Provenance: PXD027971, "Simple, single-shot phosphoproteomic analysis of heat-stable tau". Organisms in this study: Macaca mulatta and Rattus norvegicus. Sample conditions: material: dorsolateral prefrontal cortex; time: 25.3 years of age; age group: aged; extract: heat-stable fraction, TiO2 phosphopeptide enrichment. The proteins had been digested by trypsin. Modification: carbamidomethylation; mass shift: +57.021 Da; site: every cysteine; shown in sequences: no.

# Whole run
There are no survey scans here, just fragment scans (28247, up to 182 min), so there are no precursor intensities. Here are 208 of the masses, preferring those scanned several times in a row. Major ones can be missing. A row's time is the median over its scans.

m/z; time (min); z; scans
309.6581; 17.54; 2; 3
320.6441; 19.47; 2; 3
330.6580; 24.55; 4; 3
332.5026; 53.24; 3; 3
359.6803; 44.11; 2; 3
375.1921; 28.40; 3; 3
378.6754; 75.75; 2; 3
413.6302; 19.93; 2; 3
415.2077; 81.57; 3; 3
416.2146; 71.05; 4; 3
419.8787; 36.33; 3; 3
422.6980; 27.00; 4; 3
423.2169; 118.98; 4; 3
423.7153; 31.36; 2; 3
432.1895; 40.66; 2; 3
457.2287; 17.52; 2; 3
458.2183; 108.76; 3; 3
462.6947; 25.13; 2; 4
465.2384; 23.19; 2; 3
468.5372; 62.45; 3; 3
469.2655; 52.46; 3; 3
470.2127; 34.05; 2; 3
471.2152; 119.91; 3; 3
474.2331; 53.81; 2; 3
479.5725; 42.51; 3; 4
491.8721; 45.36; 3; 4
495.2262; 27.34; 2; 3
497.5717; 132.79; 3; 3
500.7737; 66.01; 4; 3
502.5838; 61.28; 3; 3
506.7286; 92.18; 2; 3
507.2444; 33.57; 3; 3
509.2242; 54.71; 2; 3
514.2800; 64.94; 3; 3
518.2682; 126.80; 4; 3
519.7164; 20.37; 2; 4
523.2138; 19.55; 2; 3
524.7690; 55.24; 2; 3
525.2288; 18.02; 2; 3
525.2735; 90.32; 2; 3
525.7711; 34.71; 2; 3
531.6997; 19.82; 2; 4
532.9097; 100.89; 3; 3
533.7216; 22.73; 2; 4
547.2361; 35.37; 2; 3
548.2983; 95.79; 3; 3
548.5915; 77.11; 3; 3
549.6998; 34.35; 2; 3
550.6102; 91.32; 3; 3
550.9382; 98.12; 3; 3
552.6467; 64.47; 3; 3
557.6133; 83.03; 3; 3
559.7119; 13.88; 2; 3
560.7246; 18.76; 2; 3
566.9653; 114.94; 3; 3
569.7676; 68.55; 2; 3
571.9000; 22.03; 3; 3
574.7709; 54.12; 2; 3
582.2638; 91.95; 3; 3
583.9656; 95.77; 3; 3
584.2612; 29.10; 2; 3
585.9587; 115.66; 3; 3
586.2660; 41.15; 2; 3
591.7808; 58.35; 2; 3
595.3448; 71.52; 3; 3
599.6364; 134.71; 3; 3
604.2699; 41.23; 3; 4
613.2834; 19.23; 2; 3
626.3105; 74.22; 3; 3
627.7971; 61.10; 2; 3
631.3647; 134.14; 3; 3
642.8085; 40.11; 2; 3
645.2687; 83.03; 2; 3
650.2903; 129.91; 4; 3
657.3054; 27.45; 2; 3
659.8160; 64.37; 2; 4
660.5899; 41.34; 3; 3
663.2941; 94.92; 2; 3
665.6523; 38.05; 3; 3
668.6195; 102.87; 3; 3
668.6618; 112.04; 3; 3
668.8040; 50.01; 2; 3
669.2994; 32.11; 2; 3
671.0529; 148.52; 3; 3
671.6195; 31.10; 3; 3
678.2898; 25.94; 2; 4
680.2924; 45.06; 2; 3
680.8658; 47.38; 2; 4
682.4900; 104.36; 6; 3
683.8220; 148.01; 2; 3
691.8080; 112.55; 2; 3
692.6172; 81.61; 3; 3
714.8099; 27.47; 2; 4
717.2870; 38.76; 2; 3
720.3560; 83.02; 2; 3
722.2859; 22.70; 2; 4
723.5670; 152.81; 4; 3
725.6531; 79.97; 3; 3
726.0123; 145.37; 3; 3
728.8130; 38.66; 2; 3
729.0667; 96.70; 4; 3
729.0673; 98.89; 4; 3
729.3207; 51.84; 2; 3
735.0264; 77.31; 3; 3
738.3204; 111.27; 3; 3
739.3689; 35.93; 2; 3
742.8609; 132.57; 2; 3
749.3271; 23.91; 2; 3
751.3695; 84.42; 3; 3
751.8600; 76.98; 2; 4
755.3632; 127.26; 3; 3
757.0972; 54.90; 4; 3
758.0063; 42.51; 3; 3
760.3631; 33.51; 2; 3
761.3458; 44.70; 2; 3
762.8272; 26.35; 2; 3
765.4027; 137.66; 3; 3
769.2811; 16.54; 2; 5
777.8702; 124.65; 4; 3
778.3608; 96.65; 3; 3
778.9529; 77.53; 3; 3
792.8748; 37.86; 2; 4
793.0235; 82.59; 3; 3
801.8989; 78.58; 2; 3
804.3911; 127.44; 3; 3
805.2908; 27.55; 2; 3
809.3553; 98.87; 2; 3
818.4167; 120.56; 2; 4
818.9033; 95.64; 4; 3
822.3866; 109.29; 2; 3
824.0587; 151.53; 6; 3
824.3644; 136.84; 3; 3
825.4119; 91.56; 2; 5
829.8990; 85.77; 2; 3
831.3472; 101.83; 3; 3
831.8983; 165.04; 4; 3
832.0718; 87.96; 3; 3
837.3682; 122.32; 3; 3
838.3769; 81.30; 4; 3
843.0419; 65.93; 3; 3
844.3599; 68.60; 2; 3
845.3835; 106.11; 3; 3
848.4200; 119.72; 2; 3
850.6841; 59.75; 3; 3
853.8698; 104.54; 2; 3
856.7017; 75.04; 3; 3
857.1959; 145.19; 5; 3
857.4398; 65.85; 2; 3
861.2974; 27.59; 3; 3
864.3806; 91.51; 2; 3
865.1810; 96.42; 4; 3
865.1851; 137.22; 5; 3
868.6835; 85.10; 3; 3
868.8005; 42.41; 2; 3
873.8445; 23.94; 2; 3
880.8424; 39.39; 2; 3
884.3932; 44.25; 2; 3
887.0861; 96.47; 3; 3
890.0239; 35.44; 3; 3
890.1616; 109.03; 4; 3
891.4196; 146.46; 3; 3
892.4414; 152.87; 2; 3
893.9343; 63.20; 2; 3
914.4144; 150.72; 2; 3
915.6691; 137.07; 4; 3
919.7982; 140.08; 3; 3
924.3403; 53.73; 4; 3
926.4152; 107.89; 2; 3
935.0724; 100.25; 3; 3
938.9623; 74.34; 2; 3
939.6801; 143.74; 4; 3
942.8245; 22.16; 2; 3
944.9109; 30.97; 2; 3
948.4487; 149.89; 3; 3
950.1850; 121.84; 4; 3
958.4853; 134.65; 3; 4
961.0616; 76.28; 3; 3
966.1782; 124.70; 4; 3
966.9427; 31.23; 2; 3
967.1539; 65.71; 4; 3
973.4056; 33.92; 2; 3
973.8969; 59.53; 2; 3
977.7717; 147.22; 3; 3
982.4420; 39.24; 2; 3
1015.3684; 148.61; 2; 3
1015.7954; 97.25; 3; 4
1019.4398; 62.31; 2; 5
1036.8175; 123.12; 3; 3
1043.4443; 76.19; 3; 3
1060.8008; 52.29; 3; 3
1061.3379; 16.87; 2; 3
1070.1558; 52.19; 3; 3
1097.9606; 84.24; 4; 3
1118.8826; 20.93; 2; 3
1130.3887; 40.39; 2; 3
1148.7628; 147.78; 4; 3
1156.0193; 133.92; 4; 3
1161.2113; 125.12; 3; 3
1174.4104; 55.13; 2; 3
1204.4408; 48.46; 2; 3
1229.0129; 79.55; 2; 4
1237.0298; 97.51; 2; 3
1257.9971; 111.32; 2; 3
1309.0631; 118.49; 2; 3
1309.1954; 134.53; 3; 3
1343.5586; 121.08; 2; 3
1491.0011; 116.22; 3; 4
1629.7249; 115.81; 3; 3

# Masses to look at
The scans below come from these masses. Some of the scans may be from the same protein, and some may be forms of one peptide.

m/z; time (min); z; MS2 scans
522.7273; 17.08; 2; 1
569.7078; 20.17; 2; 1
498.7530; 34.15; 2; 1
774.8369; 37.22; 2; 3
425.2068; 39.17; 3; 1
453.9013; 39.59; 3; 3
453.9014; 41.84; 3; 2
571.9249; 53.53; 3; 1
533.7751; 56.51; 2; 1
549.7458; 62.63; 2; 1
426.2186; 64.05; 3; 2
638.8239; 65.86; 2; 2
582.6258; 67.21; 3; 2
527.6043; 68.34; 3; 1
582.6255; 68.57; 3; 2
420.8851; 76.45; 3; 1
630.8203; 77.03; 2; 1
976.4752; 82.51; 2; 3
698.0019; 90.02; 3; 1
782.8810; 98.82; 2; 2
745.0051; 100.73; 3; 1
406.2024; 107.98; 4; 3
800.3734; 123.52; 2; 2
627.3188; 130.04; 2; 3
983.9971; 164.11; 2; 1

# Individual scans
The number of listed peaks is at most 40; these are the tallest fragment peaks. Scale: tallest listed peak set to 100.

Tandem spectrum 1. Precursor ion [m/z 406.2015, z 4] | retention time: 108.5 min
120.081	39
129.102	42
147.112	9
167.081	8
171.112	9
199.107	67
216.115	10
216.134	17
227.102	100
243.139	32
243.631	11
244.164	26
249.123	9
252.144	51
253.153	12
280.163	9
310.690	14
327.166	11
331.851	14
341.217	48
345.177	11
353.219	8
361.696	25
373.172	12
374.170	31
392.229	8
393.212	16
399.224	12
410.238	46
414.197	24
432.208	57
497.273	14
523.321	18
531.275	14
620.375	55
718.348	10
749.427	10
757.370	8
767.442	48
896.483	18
Peptide call: SKESVPEFPLS(+79.97)PPK
Reliability: confident
Marked peaks:
147.112,y1
244.164,y2
341.217,y3
171.112,y3++
718.348,y6
216.134,b2
345.177,b3
432.208,b4
531.275,b5
757.370,b7
129.102,y1-H2O
410.238,y4-H3PO4
523.321,y5-H3PO4
620.375,y6-H3PO4
310.690,y6-H3PO4++
767.442,y7-H3PO4
896.483,y8-H3PO4
497.273,y9-H3PO4++
199.107,b2-NH3
327.166,b3-H2O
414.197,b4-H2O
227.102,internal-PE
374.170,internal-PEF
120.081,Imm-F

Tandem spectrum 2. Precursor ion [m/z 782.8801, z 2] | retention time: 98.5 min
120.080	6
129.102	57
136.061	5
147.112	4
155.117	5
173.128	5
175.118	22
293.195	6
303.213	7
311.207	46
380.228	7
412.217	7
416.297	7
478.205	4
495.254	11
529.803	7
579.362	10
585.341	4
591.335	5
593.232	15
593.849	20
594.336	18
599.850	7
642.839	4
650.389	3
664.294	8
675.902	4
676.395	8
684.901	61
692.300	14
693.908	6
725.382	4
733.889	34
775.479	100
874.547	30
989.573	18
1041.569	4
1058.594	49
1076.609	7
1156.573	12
Peptide call: S(+79.97)IKS(+79.97)DVPVYLKR
Reliability: confident
Marked peaks:
175.118,y1
303.213,y2
416.297,y3
579.362,y4
775.479,y6
874.547,y7
989.573,y8
1156.573,y9
642.839,y10++
1058.594,y9-H3PO4
529.803,y9-H3PO4++
593.849,y10-H3PO4++
650.389,y11-H3PO4++
311.207,b3-H3PO4
478.205,b4-H3PO4
593.232,b5-H3PO4
692.300,b6-H3PO4
733.889,precursor-H3PO4++

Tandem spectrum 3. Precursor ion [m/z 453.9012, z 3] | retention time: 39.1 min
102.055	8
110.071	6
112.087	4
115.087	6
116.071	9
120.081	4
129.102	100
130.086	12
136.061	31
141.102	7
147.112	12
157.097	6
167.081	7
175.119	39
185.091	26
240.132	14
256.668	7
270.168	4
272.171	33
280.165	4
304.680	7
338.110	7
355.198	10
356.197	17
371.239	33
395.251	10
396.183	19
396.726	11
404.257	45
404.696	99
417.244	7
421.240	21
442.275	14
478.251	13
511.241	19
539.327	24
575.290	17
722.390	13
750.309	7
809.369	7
Peptide call: RKPSAGGS(+79.97)PAPVR
Reliability: fairly confident
Marked peaks:
175.119,y1
371.239,y3
442.275,y4
539.327,y5
270.168,y5++
304.680,y6-H3PO4++
722.390,y8-H3PO4
421.240,precursor-H3PO4+++
112.087,Imm-R-NH3

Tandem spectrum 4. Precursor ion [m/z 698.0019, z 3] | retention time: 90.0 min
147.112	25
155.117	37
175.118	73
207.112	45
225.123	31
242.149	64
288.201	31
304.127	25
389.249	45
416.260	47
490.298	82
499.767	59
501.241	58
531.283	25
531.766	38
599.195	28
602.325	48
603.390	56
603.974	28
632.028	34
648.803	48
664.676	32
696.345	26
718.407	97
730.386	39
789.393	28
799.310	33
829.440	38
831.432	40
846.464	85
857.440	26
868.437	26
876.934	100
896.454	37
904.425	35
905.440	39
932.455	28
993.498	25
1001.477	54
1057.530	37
Peptide call: LQLERPMS(+79.97)PETQADLQR
Reliability: confident
Marked peaks:
175.118,y1
416.260,y3
531.283,y4
602.325,y5
730.386,y6
831.432,y7
1057.530,y9
242.149,b2
876.934,y15-H3PO4++
225.123,b2-NH3

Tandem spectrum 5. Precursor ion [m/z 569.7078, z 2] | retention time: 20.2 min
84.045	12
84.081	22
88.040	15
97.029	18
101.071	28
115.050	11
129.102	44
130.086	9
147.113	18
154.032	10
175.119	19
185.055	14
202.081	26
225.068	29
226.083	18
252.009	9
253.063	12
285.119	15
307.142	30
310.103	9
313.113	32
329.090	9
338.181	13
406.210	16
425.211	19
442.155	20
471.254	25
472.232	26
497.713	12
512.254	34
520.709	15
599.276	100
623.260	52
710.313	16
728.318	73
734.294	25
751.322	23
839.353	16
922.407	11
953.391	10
Peptide call: DS(+79.97)QESSSYR
Reliability: confident
Marked peaks:
175.119,y1
338.181,y2
425.211,y3
599.276,y5
728.318,y6
710.313,y6-H2O
839.353,y7-NH3
185.055,b2-H3PO4
313.113,b3-H3PO4
442.155,b4-H3PO4
88.040,a1
84.045,Imm-E-H2O
101.071,Imm-Q

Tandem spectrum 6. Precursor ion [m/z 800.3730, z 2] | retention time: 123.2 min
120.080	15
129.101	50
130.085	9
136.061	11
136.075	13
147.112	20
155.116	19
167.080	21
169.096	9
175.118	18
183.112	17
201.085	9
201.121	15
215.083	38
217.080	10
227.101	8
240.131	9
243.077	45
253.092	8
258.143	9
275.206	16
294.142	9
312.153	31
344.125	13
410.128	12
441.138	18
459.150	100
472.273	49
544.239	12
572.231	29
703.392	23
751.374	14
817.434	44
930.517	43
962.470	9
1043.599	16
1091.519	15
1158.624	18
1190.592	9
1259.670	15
Peptide call: (+42.01)-S(+79.97)MTDLLNAEDIKK
Reliability: fairly confident
Marked peaks:
147.112,y1
275.206,y2
703.392,y6
817.434,y7
930.517,y8
1043.599,y9
1158.624,y10
1259.670,y11
129.101,y1-H2O
130.085,y1-NH3
243.077,b2-H3PO4
344.125,b3-H3PO4
459.150,b4-H3PO4
572.231,b5-H3PO4
751.374,precursor-H3PO4++
201.085,internal-AE
217.080,internal-TD

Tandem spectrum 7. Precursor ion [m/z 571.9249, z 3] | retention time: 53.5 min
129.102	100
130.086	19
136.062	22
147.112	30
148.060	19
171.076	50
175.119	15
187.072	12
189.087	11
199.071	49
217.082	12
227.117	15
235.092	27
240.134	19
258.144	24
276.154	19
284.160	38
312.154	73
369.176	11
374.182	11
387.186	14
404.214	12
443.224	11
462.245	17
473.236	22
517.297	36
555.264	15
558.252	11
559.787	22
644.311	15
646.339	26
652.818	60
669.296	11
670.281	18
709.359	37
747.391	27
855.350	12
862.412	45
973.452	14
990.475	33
Peptide call: S(+79.97)EIGEKQDTELQEK
Reliability: confident
Marked peaks:
147.112,y1
276.154,y2
404.214,y3
517.297,y4
646.339,y5
747.391,y6
862.412,y7
990.475,y8
559.787,y9++
652.818,y11++
709.359,y12++
129.102,y1-H2O
130.086,y1-NH3
258.144,y2-H2O
387.186,y3-NH3
973.452,y8-NH3
644.311,y11-NH3++
199.071,b2-H3PO4
312.154,b3-H3PO4
369.176,b4-H3PO4
187.072,internal-GE
189.087,internal-DT-CO
217.082,internal-DT
443.224,internal-GEKQ
473.236,internal-KQDT

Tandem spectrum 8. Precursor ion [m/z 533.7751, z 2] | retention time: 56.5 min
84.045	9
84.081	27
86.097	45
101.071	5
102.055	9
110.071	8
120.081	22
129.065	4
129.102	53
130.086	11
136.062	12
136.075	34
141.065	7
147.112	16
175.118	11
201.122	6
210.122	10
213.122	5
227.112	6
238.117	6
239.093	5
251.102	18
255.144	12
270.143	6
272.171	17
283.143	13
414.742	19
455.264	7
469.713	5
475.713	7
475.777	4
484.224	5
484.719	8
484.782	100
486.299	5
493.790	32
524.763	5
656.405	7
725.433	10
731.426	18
Peptide call: SRS(+79.97)AVTLPR
Reliability: fairly confident
Next best: S(+79.97)RSAVTLPR [doubtful]
Marked peaks, taking the likeliest candidate:
175.118,y1
272.171,y2
486.299,y4
656.405,y6
255.144,y2-NH3
725.433,y7-H3PO4
227.112,b2-NH3
484.782,precursor-H3PO4++
524.763,precursor-H2O++
86.097,Imm-L/I

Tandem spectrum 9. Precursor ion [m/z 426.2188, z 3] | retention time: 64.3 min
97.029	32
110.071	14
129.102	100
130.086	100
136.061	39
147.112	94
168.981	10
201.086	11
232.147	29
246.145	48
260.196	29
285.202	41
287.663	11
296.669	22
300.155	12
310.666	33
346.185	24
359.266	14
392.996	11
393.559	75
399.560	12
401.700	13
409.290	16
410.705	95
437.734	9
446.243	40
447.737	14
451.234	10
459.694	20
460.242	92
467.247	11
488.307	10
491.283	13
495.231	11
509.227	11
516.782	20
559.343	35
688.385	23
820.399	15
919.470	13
Peptide call: RKS(+79.97)HEAEVLK
Reliability: confident
Marked peaks:
147.112,y1
260.196,y2
359.266,y3
488.307,y4
559.343,y5
688.385,y6
285.202,b2
459.694,b7++
509.227,b8++
129.102,y1-H2O
130.086,y1-NH3
447.737,y8-H3PO4++
491.283,b4-H3PO4
246.145,b4-H3PO4++
310.666,b5-H3PO4++
346.185,b6-H3PO4++
820.399,b7-H3PO4
410.705,b7-H3PO4++
919.470,b8-H3PO4
460.242,b8-H3PO4++
516.782,b9-H3PO4++
393.559,precursor-H3PO4+++
201.086,internal-EA
300.155,internal-AEV
110.071,Imm-H

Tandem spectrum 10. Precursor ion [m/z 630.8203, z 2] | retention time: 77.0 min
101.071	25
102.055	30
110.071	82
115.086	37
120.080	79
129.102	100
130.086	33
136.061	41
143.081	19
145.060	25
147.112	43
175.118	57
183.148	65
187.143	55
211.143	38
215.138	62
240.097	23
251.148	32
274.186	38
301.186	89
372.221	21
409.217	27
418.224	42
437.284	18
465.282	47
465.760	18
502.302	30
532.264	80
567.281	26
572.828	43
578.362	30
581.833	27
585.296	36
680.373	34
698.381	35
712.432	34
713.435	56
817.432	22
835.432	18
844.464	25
Peptide call: TLLHLGSS(+79.97)APGK
Reliability: tentative
Next best: TLLHLGS(+79.97)SAPGK [tentative]
Marked peaks, taking the likeliest candidate:
147.112,y1
301.186,y3
372.221,y4
215.138,b2
465.282,b4
578.362,b5
129.102,y1-H2O
130.086,y1-NH3
585.296,y7-H3PO4
698.381,y8-H3PO4
835.432,y9-H3PO4
418.224,y9-H3PO4++
187.143,a2
437.284,a4
581.833,precursor-H3PO4++
110.071,Imm-H

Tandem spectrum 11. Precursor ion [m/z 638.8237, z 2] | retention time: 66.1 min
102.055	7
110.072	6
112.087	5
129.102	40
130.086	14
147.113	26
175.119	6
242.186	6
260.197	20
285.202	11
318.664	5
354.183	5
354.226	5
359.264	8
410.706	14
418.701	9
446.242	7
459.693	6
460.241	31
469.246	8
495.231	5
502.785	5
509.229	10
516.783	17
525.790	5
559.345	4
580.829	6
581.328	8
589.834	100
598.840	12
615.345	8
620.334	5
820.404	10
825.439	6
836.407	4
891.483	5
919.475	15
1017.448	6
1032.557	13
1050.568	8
Same neutral mass as scan 9, at another charge, but 2 min later. Shared peaks include that scan's b2, b7++, b8++, y1, y2, y3 and y5.
Peptide call: RKS(+79.97)HEAEVLK
Reliability: confident
Marked peaks:
147.113,y1
260.197,y2
359.264,y3
559.345,y5
825.439,y7
285.202,b2
459.693,b7++
1017.448,b8
509.229,b8++
129.102,y1-H2O
130.086,y1-NH3
242.186,y2-H2O
354.226,b3-H3PO4
820.404,b7-H3PO4
410.706,b7-H3PO4++
919.475,b8-H3PO4
460.241,b8-H3PO4++
1032.557,b9-H3PO4
516.783,b9-H3PO4++
589.834,precursor-H3PO4++
102.055,Imm-E
110.072,Imm-H
112.087,Imm-R-NH3

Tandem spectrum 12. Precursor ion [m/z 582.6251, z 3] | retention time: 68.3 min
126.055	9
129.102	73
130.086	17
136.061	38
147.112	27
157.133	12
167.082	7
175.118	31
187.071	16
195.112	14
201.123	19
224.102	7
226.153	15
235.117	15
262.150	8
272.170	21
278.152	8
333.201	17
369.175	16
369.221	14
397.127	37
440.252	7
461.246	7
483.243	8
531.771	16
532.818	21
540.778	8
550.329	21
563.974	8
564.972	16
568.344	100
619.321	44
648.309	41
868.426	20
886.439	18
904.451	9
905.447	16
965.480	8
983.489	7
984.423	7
Peptide call: KPSVGVPPPTS(+79.97)PSYPR
Reliability: fairly confident
Next best: KPSVGVPPPT(+79.97)SPSYPR [doubtful]
Marked peaks, taking the likeliest candidate:
175.118,y1
272.170,y2
619.321,y5
984.423,y8
226.153,b2
568.344,b6
333.201,b7++
886.439,y8-H3PO4
983.489,y9-H3PO4
540.778,y10-H3PO4++
550.329,b6-H2O

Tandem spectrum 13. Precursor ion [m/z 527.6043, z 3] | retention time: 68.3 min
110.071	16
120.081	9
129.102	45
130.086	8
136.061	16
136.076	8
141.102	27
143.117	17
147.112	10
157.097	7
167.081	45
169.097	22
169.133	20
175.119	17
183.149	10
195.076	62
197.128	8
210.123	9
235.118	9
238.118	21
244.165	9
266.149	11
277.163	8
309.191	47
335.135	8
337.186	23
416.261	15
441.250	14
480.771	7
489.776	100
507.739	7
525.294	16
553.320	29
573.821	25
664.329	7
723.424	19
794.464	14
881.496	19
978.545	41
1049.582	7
Peptide call: AS(+79.97)PVPAPSAGLHAAVR
Reliability: confident
Marked peaks:
175.119,y1
416.261,y4
553.320,y5
277.163,y5++
723.424,y7
794.464,y8
881.496,y9
441.250,y9++
978.545,y10
489.776,y10++
1049.582,y11
525.294,y11++
573.821,y12++
480.771,y10-H2O++
238.118,b3-H3PO4
337.186,b4-H3PO4
141.102,internal-PA-CO
169.097,internal-PA
169.133,internal-PV-CO
197.128,internal-PV
266.149,internal-PAP
110.071,Imm-H

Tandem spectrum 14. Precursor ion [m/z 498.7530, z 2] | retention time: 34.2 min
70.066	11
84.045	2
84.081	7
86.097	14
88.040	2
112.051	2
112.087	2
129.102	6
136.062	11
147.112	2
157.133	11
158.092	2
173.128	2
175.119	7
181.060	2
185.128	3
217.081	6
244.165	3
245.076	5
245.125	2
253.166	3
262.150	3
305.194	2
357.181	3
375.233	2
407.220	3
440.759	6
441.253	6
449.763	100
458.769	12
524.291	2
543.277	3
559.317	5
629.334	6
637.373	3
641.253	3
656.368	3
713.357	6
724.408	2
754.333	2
Peptide call: IRANS(+79.97)ISR
Reliability: fairly confident
Marked peaks:
175.119,y1
262.150,y2
375.233,y3
158.092,y1-NH3
245.125,y2-NH3
629.334,y6-H3PO4
253.166,b2-NH3
524.291,b5-H3PO4
637.373,b6-H3PO4
724.408,b7-H3PO4
449.763,precursor-H3PO4++
86.097,Imm-L/I
112.087,Imm-R-NH3

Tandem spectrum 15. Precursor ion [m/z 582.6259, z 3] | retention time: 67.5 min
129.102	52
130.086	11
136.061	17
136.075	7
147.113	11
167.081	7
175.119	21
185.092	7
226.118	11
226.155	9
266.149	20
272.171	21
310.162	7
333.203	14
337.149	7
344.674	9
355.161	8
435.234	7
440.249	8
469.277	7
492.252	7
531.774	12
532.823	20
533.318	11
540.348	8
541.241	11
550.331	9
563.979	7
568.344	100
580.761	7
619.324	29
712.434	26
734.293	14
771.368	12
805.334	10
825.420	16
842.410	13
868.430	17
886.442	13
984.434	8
Same precursor as scan 12. Shared peaks include scan 12's b2, b6, b7++, y1, y2 and y5.
Peptide call: KPSVGVPPPTS(+79.97)PSYPR
Reliability: confident
Marked peaks:
175.119,y1
272.171,y2
435.234,y3
619.324,y5
310.162,y5++
541.241,y9++
226.155,b2
469.277,b5
568.344,b6
333.203,b7++
344.674,y6-H3PO4++
886.442,y8-H3PO4
492.252,y9-H3PO4++
580.761,y10-H2O++
550.331,b6-H2O
540.348,a6
167.081,internal-PS-H2O
185.092,internal-PS
440.249,internal-PSVGV
136.075,Imm-Y

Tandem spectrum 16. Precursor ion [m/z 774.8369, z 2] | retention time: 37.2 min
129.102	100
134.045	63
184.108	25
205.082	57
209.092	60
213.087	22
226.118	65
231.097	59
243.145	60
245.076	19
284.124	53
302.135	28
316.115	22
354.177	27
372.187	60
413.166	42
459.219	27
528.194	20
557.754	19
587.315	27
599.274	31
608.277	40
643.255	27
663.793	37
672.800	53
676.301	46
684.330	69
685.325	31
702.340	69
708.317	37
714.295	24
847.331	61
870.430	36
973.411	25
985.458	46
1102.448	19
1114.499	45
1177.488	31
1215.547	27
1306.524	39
Peptide call: NKESKDPADETEAD
Reliability: confident
Marked peaks:
134.045,y1
205.082,y2
847.331,y8
1177.488,y11
1306.524,y12
243.145,b2
372.187,b3
459.219,b4
587.315,b5
702.340,b6
870.430,b8
985.458,b9
1114.499,b10
557.754,b10++
1215.547,b11
608.277,b11++
672.800,b12++
708.317,b13++
316.115,y3-H2O
226.118,b2-NH3
354.177,b3-H2O
684.330,b6-H2O
599.274,b11-H2O++
663.793,b12-H2O++
213.087,internal-DP
231.097,internal-ET
245.076,internal-DE
284.124,internal-DPA
302.135,internal-TEA
413.166,internal-PADE
643.255,internal-PADETE

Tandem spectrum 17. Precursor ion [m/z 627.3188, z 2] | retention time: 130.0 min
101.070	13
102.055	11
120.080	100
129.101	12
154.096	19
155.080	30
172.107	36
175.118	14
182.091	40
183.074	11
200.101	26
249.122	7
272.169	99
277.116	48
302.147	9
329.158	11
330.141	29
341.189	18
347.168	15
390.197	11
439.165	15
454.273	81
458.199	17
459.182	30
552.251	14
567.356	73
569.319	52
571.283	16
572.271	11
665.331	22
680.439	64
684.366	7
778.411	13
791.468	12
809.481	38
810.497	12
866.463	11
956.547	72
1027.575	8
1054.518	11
Peptide call: QAFELILS(+79.97)PR
Reliability: confident
Marked peaks:
175.118,y1
272.169,y2
439.165,y3
552.251,y4
665.331,y5
778.411,y6
1054.518,y8
200.101,b2
347.168,b3
341.189,y3-H3PO4
454.273,y4-H3PO4
567.356,y5-H3PO4
680.439,y6-H3PO4
809.481,y7-H3PO4
956.547,y8-H3PO4
1027.575,y9-H3PO4
182.091,b2-H2O
183.074,b2-NH3
329.158,b3-H2O
330.141,b3-NH3
458.199,b4-H2O
459.182,b4-NH3
571.283,b5-H2O
572.271,b5-NH3
684.366,b6-H2O
101.070,a1
172.107,a2
249.122,internal-FE-CO
277.116,internal-FE
390.197,internal-FEL
102.055,Imm-E
120.080,Imm-F

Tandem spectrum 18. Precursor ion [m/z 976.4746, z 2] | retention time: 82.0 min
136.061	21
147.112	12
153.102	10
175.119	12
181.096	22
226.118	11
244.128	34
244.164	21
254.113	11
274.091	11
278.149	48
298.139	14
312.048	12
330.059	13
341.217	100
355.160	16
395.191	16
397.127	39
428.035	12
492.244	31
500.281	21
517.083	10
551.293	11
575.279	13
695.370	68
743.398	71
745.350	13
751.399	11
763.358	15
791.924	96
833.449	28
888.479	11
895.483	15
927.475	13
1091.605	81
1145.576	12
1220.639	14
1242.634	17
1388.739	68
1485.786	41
Peptide call: STT(+79.97)PPPAEPVSLPQEPPK
Reliability: tentative
Next best: S(+79.97)TTPPPAEPVSLPQEPPK [doubtful]; ST(+79.97)TPPPAEPVSLPQEPPK [doubtful]
Marked peaks, taking the likeliest candidate:
147.112,y1
244.164,y2
341.217,y3
695.370,y6
895.483,y8
1091.605,y10
1220.639,y11
1388.739,y13
1485.786,y14
743.398,y14++
791.924,y15++
833.449,y16-H3PO4++
763.358,b8-H3PO4
927.475,precursor-H3PO4++
226.118,internal-PQ
298.139,internal-PAE
355.160,internal-PQE
395.191,internal-PPAE
492.244,internal-PPPAE

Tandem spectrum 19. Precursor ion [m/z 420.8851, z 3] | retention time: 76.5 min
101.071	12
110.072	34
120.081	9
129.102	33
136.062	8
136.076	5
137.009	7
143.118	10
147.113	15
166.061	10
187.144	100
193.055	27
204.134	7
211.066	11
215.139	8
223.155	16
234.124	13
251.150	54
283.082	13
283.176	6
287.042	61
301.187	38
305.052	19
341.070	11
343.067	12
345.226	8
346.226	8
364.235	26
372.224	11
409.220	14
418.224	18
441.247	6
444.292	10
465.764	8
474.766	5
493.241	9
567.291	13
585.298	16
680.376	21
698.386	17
Peptide call: TLLHLGSS(+79.97)APGK
Reliability: leaning
Next best: TLLHLGS(+79.97)SAPGK [doubtful]
Marked peaks, taking the likeliest candidate:
147.113,y1
204.134,y2
301.187,y3
372.224,y4
215.139,b2
129.102,y1-H2O
283.176,y3-H2O
441.247,y5-H3PO4
585.298,y7-H3PO4
698.386,y8-H3PO4
418.224,y9-H3PO4++
474.766,y10-H3PO4++
187.144,a2
364.235,internal-LLH
110.072,Imm-H

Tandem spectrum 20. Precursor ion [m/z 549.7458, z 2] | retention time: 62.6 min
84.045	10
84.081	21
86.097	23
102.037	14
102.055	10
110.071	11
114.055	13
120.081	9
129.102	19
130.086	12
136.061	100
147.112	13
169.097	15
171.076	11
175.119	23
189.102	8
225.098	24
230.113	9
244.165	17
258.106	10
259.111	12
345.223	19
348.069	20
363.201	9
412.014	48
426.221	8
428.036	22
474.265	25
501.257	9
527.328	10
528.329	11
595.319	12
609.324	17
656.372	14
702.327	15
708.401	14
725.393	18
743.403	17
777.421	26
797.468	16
Peptide call: (+42.01)-AGSSS(+79.97)LEAVR
Reliability: fairly confident
Next best: (+42.01)-AGSS(+79.97)SLEAVR [doubtful]
Marked peaks, taking the likeliest candidate:
175.119,y1
345.223,y3
474.265,y4
114.055,b1
171.076,b2
258.106,b3
656.372,y6-H3PO4
743.403,y7-H3PO4
230.113,a3
84.045,Imm-E-H2O
86.097,Imm-L/I
102.055,Imm-E

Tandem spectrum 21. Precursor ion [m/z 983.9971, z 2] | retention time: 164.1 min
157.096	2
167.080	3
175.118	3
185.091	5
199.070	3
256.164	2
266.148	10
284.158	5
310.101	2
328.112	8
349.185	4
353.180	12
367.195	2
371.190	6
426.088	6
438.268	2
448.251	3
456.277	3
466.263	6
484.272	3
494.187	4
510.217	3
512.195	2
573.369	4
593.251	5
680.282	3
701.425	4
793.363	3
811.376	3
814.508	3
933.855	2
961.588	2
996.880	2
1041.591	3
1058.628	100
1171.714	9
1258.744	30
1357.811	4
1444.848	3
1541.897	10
Peptide call: S(+79.97)EEPSVSIPFLQTALLR
Reliability: tentative
Next best: S(+79.97)EEPSVSLPFLQTALLR [tentative]
Marked peaks, taking the likeliest candidate:
175.118,y1
573.369,y5
701.425,y6
814.508,y7
1058.628,y9
1171.714,y10
1258.744,y11
1357.811,y12
1444.848,y13
1541.897,y14
426.088,b3
199.070,b2-H3PO4
328.112,b3-H3PO4
512.195,b5-H3PO4
811.376,b8-H3PO4
157.096,internal-PS-CO
167.080,internal-PS-H2O
185.091,internal-PS
266.148,internal-PSV-H2O
284.158,internal-PSV
371.190,internal-PSVS
484.272,internal-PSVSI

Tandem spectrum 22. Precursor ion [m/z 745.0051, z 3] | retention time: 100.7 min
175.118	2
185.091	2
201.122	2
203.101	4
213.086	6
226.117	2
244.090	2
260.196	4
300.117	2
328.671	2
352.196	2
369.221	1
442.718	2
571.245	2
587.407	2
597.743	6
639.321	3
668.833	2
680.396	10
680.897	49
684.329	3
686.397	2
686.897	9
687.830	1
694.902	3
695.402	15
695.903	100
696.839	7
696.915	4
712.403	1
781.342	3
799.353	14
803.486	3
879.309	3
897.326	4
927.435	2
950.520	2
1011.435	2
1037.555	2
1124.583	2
Peptide call: ERSES(+79.97)LDPDSSM(+15.99)DTTLILK
Reliability: tentative
Next best: ERS(+79.97)ESLDPDSSM(+15.99)DTTLILK [tentative]
Marked peaks, taking the likeliest candidate:
260.196,y2
587.407,y5
803.486,y7
950.520,y8
1037.555,y9
1124.583,y10
668.833,y12++
897.326,b7
571.245,b5-H3PO4
684.329,b6-H3PO4
799.353,b7-H3PO4
879.309,b7-H2O
1011.435,b9-H3PO4

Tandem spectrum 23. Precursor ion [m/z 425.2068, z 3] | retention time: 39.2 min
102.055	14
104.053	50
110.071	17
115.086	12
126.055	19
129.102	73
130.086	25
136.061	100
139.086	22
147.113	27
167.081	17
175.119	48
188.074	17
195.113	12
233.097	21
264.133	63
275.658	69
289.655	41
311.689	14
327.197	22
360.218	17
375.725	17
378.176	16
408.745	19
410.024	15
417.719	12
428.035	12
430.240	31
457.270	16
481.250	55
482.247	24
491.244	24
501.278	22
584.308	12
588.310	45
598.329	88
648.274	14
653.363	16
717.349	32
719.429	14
Peptide call: SRGPT(+79.97)PPATGPR
Reliability: leaning
Next best: S(+79.97)RGPTPPATGPR [doubtful]
Marked peaks, taking the likeliest candidate:
175.119,y1
430.240,y4
501.278,y5
598.329,y6
481.250,b5-H3PO4
289.655,b6-H3PO4++

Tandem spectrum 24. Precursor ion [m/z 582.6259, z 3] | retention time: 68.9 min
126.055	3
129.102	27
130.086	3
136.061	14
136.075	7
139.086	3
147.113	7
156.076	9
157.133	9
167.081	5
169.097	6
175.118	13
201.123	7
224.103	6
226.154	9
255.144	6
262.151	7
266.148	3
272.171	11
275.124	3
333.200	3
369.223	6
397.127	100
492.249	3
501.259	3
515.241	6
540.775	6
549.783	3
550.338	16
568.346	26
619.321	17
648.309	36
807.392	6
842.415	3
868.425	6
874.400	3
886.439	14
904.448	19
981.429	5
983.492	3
The same precursor as scan 15. A modification may sit on another residue here, which would move the fragments between the two sites. Recurring here: that scan's b2, y1, y2 and y5.
Peptide call: KPS(+79.97)VGVPPPTSPSYPR
Reliability: fairly confident
Next best: KPSVGVPPPTS(+79.97)PSYPR [doubtful]
Marked peaks, taking the likeliest candidate:
175.118,y1
272.171,y2
619.321,y5
807.392,y7
904.448,y8
501.259,y9++
549.783,y10++
226.154,b2
275.124,b5++
648.309,b6
842.415,b8
255.144,y2-NH3
886.439,y8-H2O
983.492,y9-H2O
492.249,y9-H2O++
540.775,y10-H2O++
550.338,b6-H3PO4
136.075,Imm-Y

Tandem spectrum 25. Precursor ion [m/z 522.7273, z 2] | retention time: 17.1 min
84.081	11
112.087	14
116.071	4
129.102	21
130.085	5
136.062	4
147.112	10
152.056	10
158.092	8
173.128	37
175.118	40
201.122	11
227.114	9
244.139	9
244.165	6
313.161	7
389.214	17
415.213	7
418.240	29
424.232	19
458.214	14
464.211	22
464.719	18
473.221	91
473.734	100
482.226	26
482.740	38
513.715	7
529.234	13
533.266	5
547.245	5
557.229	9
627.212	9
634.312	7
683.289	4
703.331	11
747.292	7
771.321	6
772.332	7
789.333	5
Peptide call: SRS(+79.97)TDVGSR
Reliability: confident
Marked peaks:
175.118,y1
418.240,y4
533.266,y5
634.312,y6
244.139,b2
627.212,b5
158.092,y1-NH3
703.331,y7-H3PO4
227.114,b2-NH3
313.161,b3-H3PO4
529.234,b5-H3PO4
473.734,precursor-H3PO4++
513.715,precursor-H2O++
112.087,Imm-R-NH3

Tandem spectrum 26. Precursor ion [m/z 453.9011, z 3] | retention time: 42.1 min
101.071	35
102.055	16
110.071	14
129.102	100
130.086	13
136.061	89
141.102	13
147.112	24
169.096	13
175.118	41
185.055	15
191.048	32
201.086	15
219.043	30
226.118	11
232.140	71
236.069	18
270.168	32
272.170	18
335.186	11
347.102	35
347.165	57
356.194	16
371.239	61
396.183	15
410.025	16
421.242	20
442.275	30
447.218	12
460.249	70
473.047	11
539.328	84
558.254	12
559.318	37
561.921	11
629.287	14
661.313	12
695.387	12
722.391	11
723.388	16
The same precursor as scan 3, but 3 min later. The peaks in common include that scan's y1, y3, y4, y5 and y5++.
Peptide call: RKPSAGGS(+79.97)PAPVR
Reliability: leaning
Next best: RKPS(+79.97)AGGSPAPVR [doubtful]
Marked peaks, taking the likeliest candidate:
175.118,y1
371.239,y3
442.275,y4
539.328,y5
270.168,y5++
722.391,y8-H3PO4
723.388,b8-H3PO4
421.242,precursor-H3PO4+++

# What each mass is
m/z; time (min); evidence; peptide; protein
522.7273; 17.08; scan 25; SRS(+79.97)TDVGSR; CEP170
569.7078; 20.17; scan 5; DS(+79.97)QESSSYR; LASP1
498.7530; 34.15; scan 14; IRANS(+79.97)ISR; CEP170
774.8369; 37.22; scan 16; NKESKDPADETEAD; Stathmin (G7MHQ3)
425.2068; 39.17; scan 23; SRGPT(+79.97)PPATGPR (site uncertain); MAP7D1
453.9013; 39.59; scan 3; RKPSAGGS(+79.97)PAPVR; MAP7D1
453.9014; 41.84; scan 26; RKPSAGGS(+79.97)PAPVR (site uncertain); MAP7D1
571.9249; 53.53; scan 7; S(+79.97)EIGEKQDTELQEK; CEP170
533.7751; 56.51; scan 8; SRS(+79.97)AVTLPR (site uncertain); MAP7D1
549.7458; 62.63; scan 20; (+42.01)-AGSSS(+79.97)LEAVR (site uncertain); TPM1
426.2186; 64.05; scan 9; RKS(+79.97)HEAEVLK; Stathmin (G7MHQ3)
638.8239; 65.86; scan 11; RKS(+79.97)HEAEVLK; Stathmin (G7MHQ3)
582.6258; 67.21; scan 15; KPSVGVPPPTS(+79.97)PSYPR; NHSL3
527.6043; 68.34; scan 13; AS(+79.97)PVPAPSAGLHAAVR; NHSL3
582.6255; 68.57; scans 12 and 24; KPS(+79.97)VGVPPPTSPSYPR (site uncertain); NHSL3
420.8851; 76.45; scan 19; TLLHLGSS(+79.97)APGK (site uncertain); CEP170
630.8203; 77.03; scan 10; TLLHLGSS(+79.97)APGK (site uncertain); CEP170
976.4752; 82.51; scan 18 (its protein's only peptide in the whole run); STT(+79.97)PPPAEPVSLPQEPPK (site uncertain); G3BP2 (rests on one peptide)
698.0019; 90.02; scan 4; LQLERPMS(+79.97)PETQADLQR; NHSL3
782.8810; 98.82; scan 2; S(+79.97)IKS(+79.97)DVPVYLKR; CEP170
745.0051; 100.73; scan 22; ERSES(+79.97)LDPDSSM(+15.99)DTTLILK (site uncertain); CEP170
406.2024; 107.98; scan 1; SKESVPEFPLS(+79.97)PPK; Stathmin (G7MHQ3)
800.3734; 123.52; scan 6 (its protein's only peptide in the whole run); (+42.01)-S(+79.97)MTDLLNAEDIKK; Parvalbumin (A0A8J8YLY9) (rests on one peptide)
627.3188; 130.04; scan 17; QAFELILS(+79.97)PR; Stathmin (G7MHQ3)
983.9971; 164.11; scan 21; S(+79.97)EEPSVSIPFLQTALLR (I or L uncertain); CEP170

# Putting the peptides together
- Scans 1, 9, 11, 16 and 17: 4 peptides of Stathmin (EGK_00403, G7MHQ3). These scans cover residues 17-40, 60-69 and 135-148 of its 148 residues.
- Scans 2, 7, 10, 14, 19, 21, 22 and 25: 7 peptides of Centrosomal protein of 170 kDa (CEP170, H9G2K0). These scans cover residues 356-367, 446-462, 667-680, 718-729, 877-895, 994-1002 and 1201-1208 of its 1594 residues.
- Scans 3, 8, 23 and 26: 3 peptides of MAP7 domain containing 1 (MAP7D1, A0A5F7Z8M9). These scans cover residues 93-104, 311-319 and 392-404 of its 841 residues.
- Scans 4, 12, 13, 15 and 24: 3 peptides of NHS like 3 (NHSL3, A0A5F7ZT85). These scans cover residues 1009-1024, 1070-1086 and 1117-1132 of its 1183 residues.